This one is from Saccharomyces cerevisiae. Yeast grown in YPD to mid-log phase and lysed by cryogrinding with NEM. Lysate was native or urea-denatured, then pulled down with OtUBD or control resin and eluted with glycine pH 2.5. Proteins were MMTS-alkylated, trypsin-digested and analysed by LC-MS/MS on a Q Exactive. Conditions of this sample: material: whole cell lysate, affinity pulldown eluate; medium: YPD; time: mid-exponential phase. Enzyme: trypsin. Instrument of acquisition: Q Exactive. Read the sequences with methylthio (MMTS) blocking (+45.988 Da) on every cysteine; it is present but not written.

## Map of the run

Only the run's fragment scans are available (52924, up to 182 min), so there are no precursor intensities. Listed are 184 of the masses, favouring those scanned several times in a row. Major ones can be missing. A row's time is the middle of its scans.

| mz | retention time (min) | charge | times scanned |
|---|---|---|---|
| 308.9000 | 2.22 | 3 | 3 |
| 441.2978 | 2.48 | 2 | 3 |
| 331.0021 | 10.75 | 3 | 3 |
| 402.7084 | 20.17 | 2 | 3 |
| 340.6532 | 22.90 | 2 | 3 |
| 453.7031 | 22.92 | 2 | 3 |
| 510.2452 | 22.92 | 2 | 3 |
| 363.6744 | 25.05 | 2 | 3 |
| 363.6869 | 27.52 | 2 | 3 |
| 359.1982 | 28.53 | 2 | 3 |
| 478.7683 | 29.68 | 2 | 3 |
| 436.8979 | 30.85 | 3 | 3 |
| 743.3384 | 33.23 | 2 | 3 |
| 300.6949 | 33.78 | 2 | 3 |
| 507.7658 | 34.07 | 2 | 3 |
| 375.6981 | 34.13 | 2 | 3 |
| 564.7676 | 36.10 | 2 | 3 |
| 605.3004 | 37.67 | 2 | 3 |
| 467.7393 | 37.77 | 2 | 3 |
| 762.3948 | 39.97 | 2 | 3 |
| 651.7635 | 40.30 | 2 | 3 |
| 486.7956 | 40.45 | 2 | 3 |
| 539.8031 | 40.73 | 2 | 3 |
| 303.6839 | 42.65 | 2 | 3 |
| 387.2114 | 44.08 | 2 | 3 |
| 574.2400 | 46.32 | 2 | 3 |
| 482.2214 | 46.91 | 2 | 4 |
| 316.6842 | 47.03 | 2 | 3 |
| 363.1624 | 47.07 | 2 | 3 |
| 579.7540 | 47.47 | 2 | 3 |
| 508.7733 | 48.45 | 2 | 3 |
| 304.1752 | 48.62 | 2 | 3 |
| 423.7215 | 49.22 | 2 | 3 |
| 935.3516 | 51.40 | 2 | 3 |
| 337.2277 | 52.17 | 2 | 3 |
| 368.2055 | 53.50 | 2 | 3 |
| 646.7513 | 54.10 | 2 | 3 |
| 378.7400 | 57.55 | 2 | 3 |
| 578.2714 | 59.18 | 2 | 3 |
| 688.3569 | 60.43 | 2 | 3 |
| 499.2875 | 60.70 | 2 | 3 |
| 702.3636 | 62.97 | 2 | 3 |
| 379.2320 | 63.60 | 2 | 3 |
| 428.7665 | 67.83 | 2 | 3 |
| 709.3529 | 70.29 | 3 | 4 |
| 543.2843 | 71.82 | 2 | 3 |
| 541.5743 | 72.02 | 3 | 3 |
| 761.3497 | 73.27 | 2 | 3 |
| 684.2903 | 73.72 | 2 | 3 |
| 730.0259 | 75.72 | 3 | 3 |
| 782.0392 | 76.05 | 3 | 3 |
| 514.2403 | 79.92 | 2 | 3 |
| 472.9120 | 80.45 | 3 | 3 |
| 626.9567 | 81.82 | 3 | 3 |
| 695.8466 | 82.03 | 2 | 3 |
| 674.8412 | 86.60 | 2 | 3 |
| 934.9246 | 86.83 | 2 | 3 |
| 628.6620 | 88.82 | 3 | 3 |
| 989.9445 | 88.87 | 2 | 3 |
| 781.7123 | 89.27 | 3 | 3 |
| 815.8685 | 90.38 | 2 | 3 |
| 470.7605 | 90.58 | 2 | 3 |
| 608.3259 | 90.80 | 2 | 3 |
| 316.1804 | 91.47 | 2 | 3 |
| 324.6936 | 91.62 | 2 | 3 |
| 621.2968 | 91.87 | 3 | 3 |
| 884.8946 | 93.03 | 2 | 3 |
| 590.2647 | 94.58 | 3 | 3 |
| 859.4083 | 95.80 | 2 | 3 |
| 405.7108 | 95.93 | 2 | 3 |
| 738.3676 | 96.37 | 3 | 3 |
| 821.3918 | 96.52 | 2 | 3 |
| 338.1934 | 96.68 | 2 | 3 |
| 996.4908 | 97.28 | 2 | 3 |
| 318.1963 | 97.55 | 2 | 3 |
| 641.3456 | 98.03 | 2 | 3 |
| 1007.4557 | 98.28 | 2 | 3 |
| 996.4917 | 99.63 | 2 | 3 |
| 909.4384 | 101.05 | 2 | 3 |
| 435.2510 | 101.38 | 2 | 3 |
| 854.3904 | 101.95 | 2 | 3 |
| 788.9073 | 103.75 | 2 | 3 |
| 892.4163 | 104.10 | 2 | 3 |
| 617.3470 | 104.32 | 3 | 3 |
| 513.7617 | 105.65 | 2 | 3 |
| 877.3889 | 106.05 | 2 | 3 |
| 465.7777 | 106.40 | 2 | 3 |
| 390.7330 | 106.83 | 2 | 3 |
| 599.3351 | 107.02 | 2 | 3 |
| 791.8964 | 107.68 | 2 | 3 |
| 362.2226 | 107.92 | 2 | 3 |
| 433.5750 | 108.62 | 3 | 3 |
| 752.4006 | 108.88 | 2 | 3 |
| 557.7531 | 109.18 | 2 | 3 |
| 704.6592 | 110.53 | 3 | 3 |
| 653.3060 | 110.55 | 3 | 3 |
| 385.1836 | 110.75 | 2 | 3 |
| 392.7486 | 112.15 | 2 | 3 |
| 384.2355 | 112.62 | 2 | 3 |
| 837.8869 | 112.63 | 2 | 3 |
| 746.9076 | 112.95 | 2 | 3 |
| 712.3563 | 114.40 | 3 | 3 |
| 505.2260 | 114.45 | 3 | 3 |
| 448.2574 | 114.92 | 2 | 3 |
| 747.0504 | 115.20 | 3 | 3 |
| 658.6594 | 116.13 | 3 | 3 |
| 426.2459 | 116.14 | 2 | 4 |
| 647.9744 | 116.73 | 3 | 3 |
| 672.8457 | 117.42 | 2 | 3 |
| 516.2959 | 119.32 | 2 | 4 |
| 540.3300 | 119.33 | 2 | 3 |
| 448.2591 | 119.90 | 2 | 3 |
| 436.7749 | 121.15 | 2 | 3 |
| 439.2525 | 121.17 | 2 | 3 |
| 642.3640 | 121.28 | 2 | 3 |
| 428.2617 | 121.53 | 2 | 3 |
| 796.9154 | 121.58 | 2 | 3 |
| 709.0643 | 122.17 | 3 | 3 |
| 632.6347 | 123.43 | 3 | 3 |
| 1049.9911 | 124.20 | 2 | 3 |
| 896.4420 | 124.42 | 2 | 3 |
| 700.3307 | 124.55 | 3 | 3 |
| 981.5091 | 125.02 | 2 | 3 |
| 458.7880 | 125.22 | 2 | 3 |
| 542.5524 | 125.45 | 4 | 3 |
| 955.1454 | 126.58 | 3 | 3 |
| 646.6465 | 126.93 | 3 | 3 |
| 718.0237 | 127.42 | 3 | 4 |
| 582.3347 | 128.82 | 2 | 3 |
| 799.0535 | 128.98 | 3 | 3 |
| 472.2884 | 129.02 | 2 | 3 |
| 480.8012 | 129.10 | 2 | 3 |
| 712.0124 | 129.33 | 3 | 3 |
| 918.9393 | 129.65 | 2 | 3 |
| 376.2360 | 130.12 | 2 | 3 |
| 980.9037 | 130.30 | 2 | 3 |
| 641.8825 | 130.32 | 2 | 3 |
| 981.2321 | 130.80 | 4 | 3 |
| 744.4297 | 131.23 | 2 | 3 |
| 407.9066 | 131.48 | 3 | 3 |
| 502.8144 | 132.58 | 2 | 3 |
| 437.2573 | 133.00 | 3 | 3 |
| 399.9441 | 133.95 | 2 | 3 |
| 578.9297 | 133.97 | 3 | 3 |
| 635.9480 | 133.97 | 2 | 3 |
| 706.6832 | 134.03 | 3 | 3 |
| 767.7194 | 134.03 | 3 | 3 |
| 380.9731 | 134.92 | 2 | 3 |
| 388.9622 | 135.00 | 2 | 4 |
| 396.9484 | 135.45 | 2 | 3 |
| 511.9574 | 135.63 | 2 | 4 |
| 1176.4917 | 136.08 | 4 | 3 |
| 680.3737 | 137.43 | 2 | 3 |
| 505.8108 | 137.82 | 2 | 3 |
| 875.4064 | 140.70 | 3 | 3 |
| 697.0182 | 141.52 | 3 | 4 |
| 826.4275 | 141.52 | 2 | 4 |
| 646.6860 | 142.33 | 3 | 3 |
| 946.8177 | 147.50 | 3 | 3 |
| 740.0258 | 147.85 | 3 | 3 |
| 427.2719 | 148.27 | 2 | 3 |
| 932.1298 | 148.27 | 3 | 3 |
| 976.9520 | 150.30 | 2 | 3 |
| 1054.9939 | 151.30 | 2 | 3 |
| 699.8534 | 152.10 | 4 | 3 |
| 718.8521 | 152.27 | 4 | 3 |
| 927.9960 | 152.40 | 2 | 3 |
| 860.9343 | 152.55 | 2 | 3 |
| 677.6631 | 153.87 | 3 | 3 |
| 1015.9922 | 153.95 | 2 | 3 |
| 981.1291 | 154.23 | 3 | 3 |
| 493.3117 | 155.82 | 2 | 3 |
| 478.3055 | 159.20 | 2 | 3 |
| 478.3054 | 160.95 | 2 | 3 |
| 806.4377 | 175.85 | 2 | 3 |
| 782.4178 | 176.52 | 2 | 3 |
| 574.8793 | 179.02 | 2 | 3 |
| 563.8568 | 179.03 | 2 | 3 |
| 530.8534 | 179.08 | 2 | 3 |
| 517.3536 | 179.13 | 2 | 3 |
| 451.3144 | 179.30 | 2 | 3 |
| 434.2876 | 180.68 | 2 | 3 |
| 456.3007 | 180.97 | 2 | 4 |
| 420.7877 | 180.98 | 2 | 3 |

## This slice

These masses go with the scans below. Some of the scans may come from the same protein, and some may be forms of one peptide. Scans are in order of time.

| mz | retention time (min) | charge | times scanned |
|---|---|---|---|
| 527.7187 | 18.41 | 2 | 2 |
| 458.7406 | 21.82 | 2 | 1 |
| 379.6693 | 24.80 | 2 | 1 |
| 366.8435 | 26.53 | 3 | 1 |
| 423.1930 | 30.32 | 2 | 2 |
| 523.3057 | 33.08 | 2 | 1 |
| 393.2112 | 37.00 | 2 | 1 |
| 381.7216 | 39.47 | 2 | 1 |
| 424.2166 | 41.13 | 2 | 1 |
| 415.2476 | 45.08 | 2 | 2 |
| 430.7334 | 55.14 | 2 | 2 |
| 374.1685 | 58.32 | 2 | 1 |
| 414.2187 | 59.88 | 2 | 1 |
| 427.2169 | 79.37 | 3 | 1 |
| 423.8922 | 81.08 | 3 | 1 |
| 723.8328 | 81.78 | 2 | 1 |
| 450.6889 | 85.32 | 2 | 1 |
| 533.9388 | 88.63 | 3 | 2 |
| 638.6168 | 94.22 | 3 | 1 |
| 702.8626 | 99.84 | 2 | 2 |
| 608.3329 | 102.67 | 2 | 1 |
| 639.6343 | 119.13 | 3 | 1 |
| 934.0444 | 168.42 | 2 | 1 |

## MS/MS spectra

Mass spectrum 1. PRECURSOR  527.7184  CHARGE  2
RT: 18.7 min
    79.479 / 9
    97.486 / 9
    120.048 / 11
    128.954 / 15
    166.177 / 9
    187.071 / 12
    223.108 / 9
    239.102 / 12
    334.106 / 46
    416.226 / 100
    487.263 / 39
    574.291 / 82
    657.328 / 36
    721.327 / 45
Likeliest peptide: DAM[Oxidation]M[Oxidation]SAPGSR
Probability: 99%
Other possibilities: -
From: ATP-dependent RNA helicase DED1 (DED1, P06634)
Peaks accounted for: 416.226 is y4, 487.263 is y5, 574.291 is y6, 721.327 is y7, 187.071 is b2, 334.106 is b3, 657.328 is y7-CH4SO

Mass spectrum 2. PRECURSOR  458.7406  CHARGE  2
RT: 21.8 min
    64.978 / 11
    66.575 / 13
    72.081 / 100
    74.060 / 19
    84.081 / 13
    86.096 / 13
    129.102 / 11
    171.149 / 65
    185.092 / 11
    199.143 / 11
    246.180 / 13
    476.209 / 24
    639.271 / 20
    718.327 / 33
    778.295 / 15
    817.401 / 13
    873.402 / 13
Likeliest peptide: VVDNQDVK
Probability: 90%
Other possibilities: -
From: Ribosome biogenesis protein SSF1 (SSF1, P38789) (or a close relative)
Peaks accounted for: 246.180 is y2, 718.327 is y6, 817.401 is y7, 199.143 is b2, 129.102 is y1-H2O, 171.149 is a2, 72.081 is imm(V), 84.081 is imm(K-NH3)

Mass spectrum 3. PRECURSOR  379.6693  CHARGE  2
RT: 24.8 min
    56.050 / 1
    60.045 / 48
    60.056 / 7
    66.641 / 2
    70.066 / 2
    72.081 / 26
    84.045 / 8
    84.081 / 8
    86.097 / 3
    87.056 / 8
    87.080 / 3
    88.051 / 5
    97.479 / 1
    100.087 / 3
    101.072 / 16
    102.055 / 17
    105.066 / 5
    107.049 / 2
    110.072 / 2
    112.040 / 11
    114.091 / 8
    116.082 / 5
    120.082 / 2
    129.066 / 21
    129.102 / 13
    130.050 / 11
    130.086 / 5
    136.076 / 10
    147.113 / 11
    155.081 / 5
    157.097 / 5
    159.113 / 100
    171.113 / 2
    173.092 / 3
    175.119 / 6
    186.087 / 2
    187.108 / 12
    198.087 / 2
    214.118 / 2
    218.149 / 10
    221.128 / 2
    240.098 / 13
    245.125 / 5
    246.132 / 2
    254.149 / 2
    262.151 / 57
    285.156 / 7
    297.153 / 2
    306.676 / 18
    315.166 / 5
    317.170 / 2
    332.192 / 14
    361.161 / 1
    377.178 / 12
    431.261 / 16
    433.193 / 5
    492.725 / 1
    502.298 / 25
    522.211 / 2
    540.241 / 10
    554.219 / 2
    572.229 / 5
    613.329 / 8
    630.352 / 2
Likeliest peptide: no confident match

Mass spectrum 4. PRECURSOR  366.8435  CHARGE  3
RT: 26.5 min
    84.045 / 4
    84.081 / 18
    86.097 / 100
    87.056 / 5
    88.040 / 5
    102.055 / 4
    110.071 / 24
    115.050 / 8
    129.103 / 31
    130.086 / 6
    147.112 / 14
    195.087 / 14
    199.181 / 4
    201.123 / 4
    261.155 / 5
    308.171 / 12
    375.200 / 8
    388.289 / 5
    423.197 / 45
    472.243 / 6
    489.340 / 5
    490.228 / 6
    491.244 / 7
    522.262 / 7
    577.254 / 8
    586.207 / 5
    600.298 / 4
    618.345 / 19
Likeliest peptide: HGIDVSDNNK
Probability: 99%
Other possibilities: -
From: Endoplasmic reticulum chaperone BiP (KAR2, P16474)
Peaks accounted for: 147.112 is y1, 261.155 is y2, 375.200 is y3, 490.228 is y4, 577.254 is y5, 195.087 is b2, 308.171 is b3, 423.197 is b4, 522.262 is b5, 129.103 is y1-H2O, 130.086 is y1-NH3, 84.081 is imm(K-NH3), 86.097 is imm(L/I), 87.056 is imm(N), 88.040 is imm(D), 110.071 is imm(H)

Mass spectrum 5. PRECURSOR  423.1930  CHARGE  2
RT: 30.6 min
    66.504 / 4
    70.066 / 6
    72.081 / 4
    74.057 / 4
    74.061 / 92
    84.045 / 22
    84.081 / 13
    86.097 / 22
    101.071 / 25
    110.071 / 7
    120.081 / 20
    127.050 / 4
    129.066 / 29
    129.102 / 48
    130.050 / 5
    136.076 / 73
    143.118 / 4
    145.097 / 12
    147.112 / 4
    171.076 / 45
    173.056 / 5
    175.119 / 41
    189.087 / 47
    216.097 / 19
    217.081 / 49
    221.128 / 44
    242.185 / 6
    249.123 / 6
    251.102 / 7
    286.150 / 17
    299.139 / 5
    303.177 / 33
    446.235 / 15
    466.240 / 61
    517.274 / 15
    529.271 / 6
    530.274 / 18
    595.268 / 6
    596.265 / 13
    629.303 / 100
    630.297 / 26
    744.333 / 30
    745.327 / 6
Likeliest peptide: none found

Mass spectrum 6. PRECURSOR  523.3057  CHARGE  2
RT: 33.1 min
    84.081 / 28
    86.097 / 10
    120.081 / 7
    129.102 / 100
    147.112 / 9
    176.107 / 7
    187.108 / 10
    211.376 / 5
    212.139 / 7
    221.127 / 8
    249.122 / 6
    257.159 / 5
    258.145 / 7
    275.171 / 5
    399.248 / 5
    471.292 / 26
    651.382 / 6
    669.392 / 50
Likeliest peptide: FTKPTPVQK
Probability: 99%
Other possibilities: -
From: ATP-dependent RNA helicase DED1 (DED1, P06634) (or a close relative)
Peaks accounted for: 147.112 is y1, 275.171 is y2, 471.292 is y4, 669.392 is y6, 399.248 is y7 2+, 249.122 is b2, 129.102 is y1-H2O, 257.159 is y2-H2O, 258.145 is y2-NH3, 651.382 is y6-H2O, 221.127 is a2, 84.081 is imm(K-NH3), 120.081 is imm(F)

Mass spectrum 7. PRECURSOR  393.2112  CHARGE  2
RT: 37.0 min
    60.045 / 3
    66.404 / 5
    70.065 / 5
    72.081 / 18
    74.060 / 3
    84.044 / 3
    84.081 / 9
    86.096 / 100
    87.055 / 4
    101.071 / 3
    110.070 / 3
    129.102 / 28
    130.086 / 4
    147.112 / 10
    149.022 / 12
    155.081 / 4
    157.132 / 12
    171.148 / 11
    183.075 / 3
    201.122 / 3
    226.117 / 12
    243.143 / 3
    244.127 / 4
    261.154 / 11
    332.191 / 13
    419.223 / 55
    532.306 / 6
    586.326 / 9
Likeliest peptide: [Gln->pyro-Glu]-QAALSANK
Probability: 99%
Other possibilities: -
From: Cystathionine gamma-lyase (CYS3, P31373)
Peaks accounted for: 147.112 is y1, 261.154 is y2, 332.191 is y3, 419.223 is y4, 532.306 is y5, 183.075 is b2, 129.102 is y1-H2O, 130.086 is y1-NH3, 243.143 is y2-H2O, 244.127 is y2-NH3, 84.044 is a1, 155.081 is a2, 226.117 is a3, 201.122 is LS internal, 60.045 is imm(S), 84.081 is imm(K-NH3), 86.096 is imm(L/I), 87.055 is imm(N), 101.071 is imm(Q)

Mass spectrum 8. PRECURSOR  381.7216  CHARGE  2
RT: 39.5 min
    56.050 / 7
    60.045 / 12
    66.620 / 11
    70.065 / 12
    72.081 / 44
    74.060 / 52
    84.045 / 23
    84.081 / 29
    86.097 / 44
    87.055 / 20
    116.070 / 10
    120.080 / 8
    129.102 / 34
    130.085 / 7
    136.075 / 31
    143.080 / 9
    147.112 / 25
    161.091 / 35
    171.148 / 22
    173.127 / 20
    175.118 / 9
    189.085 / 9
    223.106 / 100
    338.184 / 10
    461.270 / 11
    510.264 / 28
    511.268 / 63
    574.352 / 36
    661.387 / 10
Likeliest peptide: TSLNSIK
Probability: 50%
Other possibilities: TSLNSLK (confidence 30%)
From: Ribosome biogenesis protein SSF1 (SSF1, P38789) (or a close relative), if the peptide is right
Peaks accounted for, assuming the first: 147.112 is y1, 461.270 is y4, 574.352 is y5, 661.387 is y6, 189.085 is b2, 129.102 is y1-H2O, 130.085 is y1-NH3, 74.060 is a1, 161.091 is a2, 60.045 is imm(S), 84.081 is imm(K-NH3), 86.097 is imm(L/I), 87.055 is imm(N)

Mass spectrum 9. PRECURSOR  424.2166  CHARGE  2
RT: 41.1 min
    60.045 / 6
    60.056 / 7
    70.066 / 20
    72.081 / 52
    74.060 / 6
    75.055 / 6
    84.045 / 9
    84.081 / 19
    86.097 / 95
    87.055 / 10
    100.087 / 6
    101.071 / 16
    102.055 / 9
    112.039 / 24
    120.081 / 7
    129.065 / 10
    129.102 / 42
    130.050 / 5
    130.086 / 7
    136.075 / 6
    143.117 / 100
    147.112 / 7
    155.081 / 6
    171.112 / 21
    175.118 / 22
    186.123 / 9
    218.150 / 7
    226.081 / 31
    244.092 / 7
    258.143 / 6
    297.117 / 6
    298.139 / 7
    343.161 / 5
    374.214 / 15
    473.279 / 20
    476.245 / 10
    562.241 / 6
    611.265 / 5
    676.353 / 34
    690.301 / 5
Likeliest peptide: no confident match

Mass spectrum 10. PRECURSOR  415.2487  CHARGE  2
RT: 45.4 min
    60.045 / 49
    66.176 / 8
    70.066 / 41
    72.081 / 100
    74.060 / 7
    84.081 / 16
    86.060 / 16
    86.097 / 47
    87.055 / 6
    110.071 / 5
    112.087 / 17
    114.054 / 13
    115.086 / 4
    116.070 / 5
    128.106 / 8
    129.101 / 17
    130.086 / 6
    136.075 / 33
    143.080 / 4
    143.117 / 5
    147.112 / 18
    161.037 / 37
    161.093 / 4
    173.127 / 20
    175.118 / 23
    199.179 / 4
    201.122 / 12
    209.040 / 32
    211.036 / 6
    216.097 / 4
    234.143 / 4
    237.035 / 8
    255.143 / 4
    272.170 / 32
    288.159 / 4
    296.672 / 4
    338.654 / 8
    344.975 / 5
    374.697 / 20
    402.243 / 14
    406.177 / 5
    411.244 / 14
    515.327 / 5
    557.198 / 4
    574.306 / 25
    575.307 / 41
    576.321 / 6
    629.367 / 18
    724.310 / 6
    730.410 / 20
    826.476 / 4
Likeliest peptide: VTNIINR
Probability: 98%
Other possibilities: -
From: Transposon Ty1-OL Gag-Pol polyprotein (TY1B-OL, Q12273) (or a close relative)
Peaks accounted for: 175.118 is y1, 402.243 is y3, 515.327 is y4, 629.367 is y5, 730.410 is y6, 201.122 is b2, 173.127 is a2, 72.081 is imm(V), 74.060 is imm(T), 86.097 is imm(L/I), 87.055 is imm(N), 112.087 is imm(R-NH3)

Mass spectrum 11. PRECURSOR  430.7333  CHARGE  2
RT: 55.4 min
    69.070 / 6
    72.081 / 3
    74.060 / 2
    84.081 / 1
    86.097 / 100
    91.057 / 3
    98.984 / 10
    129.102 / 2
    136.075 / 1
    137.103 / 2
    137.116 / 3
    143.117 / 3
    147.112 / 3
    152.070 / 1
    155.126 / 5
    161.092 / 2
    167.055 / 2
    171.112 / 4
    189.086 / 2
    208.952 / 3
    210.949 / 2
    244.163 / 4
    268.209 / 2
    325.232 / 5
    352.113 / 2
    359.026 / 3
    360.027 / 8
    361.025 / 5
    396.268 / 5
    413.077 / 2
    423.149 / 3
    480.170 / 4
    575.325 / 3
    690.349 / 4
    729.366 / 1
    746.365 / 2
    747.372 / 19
Likeliest peptide: unidentified

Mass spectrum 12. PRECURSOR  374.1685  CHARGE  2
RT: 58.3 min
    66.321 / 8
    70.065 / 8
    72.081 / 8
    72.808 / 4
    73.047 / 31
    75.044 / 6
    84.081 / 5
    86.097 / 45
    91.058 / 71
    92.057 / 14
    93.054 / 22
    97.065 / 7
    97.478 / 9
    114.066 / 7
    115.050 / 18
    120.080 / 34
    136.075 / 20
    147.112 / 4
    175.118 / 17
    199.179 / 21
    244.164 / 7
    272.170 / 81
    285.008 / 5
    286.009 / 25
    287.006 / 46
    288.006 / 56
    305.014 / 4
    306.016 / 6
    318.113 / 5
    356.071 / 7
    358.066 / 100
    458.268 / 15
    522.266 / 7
Likeliest peptide: no reliable match

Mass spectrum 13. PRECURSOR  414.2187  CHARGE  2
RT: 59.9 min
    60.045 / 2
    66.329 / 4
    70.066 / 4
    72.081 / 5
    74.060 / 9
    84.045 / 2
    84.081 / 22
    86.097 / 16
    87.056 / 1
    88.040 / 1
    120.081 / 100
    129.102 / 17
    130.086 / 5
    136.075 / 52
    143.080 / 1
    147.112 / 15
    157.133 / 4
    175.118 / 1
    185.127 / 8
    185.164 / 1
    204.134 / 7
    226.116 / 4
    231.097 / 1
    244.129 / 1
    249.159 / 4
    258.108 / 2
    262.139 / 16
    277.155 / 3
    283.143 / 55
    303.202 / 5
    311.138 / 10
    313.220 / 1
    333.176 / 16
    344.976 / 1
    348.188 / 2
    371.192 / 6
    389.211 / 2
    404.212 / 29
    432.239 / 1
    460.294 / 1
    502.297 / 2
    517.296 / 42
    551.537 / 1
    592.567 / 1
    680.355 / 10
Likeliest peptide: FYIAADK
Probability: 99%
Other possibilities: -
From: H/ACA ribonucleoprotein complex subunit GAR1 (GAR1, P28007)
Peaks accounted for: 147.112 is y1, 262.139 is y2, 333.176 is y3, 404.212 is y4, 517.296 is y5, 680.355 is y6, 311.138 is b2, 129.102 is y1-H2O, 130.086 is y1-NH3, 244.129 is y2-H2O, 283.143 is a2, 143.080 is AA internal, 157.133 is IA-CO internal, 185.127 is IA internal, 249.159 is YI-CO internal, 258.108 is AAD internal, 277.155 is YI internal, 348.188 is YIA internal, 371.192 is IAAD internal, 84.081 is imm(K-NH3), 86.097 is imm(L/I), 88.040 is imm(D), 120.081 is imm(F), 136.075 is imm(Y)

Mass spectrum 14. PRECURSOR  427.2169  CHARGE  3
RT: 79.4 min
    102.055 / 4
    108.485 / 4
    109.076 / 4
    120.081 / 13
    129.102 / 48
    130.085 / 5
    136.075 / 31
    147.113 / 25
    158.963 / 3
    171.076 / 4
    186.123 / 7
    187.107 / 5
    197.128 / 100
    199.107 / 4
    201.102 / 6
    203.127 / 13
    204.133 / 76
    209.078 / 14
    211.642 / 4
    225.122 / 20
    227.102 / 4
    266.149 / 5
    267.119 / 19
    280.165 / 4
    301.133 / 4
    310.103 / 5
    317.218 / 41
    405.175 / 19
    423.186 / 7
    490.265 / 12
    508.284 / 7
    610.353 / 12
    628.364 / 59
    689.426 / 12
Likeliest peptide: no reliable match

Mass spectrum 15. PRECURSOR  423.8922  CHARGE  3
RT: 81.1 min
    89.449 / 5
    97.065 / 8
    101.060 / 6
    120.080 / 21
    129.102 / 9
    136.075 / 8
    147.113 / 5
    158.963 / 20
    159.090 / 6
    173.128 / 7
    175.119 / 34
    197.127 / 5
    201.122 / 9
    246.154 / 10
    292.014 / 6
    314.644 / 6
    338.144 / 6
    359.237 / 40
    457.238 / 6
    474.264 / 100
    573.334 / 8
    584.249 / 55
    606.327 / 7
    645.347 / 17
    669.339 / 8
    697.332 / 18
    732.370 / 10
Likeliest peptide: AEHVM[Oxidation]LVDLAR
Probability: 99%
Other possibilities: -
From: Anthranilate synthase component 1 (TRP2, P00899)
Peaks accounted for: 175.119 is y1, 246.154 is y2, 359.237 is y3, 474.264 is y4, 573.334 is y5, 338.144 is b3, 584.249 is b5, 697.332 is b6, 457.238 is y4-NH3, 669.339 is a6

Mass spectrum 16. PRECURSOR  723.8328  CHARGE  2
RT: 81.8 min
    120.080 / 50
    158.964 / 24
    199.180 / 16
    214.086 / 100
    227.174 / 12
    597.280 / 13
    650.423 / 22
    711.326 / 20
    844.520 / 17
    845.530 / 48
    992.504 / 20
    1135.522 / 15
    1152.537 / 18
Likeliest peptide: FM[Oxidation]QDVVNSDTFK
Probability: 85%
Other possibilities: -
From: Translation machinery-associated protein 16 (TMA16, Q08687)
Peaks accounted for: 597.280 is y5, 711.326 is y6, 1152.537 is y10, 1135.522 is y10-NH3, 120.080 is imm(F)

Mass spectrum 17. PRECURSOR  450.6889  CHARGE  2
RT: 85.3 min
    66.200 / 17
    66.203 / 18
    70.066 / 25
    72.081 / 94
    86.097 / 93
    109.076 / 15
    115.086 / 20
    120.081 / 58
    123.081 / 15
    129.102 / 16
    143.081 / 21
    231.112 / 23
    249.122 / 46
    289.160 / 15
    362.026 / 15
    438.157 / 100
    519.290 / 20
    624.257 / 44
Likeliest peptide: EFSVCGGR
Probability: 90%
Other possibilities: -
From: S-formylglutathione hydrolase (YJL068C, P40363)
Peaks accounted for: 289.160 is y3, 438.157 is y4, 624.257 is y6, 249.122 is a2, 72.081 is imm(V), 120.081 is imm(F)

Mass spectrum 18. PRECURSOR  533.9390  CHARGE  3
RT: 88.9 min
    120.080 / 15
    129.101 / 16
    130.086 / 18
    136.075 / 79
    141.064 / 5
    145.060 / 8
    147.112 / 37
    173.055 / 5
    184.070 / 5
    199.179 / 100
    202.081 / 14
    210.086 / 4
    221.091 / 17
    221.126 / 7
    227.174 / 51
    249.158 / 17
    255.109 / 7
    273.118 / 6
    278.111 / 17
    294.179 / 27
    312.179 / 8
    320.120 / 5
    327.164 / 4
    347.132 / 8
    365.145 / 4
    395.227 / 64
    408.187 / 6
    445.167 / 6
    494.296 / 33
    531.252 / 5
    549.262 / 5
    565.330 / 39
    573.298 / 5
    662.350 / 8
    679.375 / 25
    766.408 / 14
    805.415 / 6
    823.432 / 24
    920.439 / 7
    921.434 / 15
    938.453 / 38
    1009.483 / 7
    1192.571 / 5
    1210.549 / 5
Likeliest peptide: none found

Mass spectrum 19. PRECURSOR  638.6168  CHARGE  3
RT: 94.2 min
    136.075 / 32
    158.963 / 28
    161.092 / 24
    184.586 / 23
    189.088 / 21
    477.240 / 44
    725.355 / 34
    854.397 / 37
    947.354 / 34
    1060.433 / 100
Likeliest peptide: M[Oxidation]EEGEHFAIETFGSTGR
Probability: 90%
Other possibilities: -
From: Methionine aminopeptidase 2 (MAP2, P38174)
Peaks accounted for: 477.240 is y5, 725.355 is y7, 854.397 is y8, 947.354 is b8, 1060.433 is b9, 161.092 is ST-CO internal, 189.088 is ST internal

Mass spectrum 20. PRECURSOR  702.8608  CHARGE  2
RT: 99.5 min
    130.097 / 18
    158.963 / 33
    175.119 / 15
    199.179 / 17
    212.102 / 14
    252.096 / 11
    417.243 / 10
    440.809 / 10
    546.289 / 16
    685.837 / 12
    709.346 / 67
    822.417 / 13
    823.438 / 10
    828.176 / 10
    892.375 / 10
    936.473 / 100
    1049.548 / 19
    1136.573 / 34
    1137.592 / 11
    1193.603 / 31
Likeliest peptide: NPGSINIYEIER
Probability: 99%
Other possibilities: -
From: Eukaryotic translation initiation factor 3 subunit I (TIF34, P40217)
Peaks accounted for: 175.119 is y1, 417.243 is y3, 546.289 is y4, 709.346 is y5, 822.417 is y6, 936.473 is y7, 1049.548 is y8, 1136.573 is y9, 1193.603 is y10, 212.102 is b2, 252.096 is b3-NH3

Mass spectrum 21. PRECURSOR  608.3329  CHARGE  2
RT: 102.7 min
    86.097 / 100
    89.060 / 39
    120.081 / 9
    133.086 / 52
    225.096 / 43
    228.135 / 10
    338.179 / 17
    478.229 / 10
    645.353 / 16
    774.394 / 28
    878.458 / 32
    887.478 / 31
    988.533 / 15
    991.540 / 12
Likeliest peptide: INTLEDELIR
Probability: 90%
Other possibilities: -
From: Intracellular protein transport protein USO1 (USO1, P25386)
Peaks accounted for: 645.353 is y5, 774.394 is y6, 887.478 is y7, 988.533 is y8, 228.135 is b2, 86.097 is imm(L/I)

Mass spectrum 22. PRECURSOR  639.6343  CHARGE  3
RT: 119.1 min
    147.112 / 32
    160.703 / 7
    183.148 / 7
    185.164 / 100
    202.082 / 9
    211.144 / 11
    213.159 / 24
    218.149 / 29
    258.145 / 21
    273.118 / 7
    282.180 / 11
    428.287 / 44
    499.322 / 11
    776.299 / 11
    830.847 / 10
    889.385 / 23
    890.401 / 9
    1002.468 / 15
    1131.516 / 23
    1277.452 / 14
Likeliest peptide: no confident match

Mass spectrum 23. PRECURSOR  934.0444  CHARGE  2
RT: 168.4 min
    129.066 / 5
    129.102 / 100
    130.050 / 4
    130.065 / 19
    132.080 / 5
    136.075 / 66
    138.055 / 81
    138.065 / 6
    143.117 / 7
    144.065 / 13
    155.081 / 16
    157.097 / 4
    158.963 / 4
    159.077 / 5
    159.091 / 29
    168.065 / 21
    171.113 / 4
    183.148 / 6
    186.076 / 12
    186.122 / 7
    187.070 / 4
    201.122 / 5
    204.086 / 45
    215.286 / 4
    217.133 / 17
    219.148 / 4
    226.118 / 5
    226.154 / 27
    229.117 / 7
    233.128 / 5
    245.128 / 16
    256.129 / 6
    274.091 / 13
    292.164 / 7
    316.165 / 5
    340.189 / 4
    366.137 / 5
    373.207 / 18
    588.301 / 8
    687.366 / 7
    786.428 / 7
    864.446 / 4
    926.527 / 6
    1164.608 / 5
Likeliest peptide: no confident match

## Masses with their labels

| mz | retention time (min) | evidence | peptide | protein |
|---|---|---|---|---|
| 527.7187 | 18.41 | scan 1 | DAM[Oxidation]M[Oxidation]SAPGSR | DED1 |
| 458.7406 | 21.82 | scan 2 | VVDNQDVK | SSF1 (or a close relative) |
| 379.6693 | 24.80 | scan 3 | unknown | - |
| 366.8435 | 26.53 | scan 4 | HGIDVSDNNK | KAR2 |
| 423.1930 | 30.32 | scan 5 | unknown | - |
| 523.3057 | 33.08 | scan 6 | FTKPTPVQK | DED1 (or a close relative) |
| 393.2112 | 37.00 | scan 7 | [Gln->pyro-Glu]-QAALSANK | CYS3 |
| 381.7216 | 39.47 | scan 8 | TSLNSIK (uncertain) | SSF1 (or a close relative), if the peptide is right |
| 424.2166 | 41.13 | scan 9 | unknown | - |
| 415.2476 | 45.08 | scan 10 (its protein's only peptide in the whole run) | VTNIINR | TY1B-OL (or a close relative) (rests on one peptide) |
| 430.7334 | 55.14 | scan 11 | unknown | - |
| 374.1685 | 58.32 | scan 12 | unknown | - |
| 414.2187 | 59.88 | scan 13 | FYIAADK | GAR1 |
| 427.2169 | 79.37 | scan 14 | unknown | - |
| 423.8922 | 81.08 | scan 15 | AEHVM[Oxidation]LVDLAR | TRP2 |
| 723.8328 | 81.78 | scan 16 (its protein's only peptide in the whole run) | FM[Oxidation]QDVVNSDTFK | TMA16 (rests on one peptide) |
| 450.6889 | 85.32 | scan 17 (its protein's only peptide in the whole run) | EFSVCGGR | YJL068C (rests on one peptide) |
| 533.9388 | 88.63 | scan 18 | unknown | - |
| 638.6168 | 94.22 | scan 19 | M[Oxidation]EEGEHFAIETFGSTGR | MAP2 |
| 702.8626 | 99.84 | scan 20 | NPGSINIYEIER | TIF34 |
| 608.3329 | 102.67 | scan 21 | INTLEDELIR | USO1 |
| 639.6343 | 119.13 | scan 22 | unknown | - |
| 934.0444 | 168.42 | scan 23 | unknown | - |

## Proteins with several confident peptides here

- Scans 1 and 6: 2 peptides of ATP-dependent RNA helicase DED1 (DED1, P06634). These scans cover residues 162-170 and 531-540 of its 604 residues. 1 of the peptides could also come from a close relative.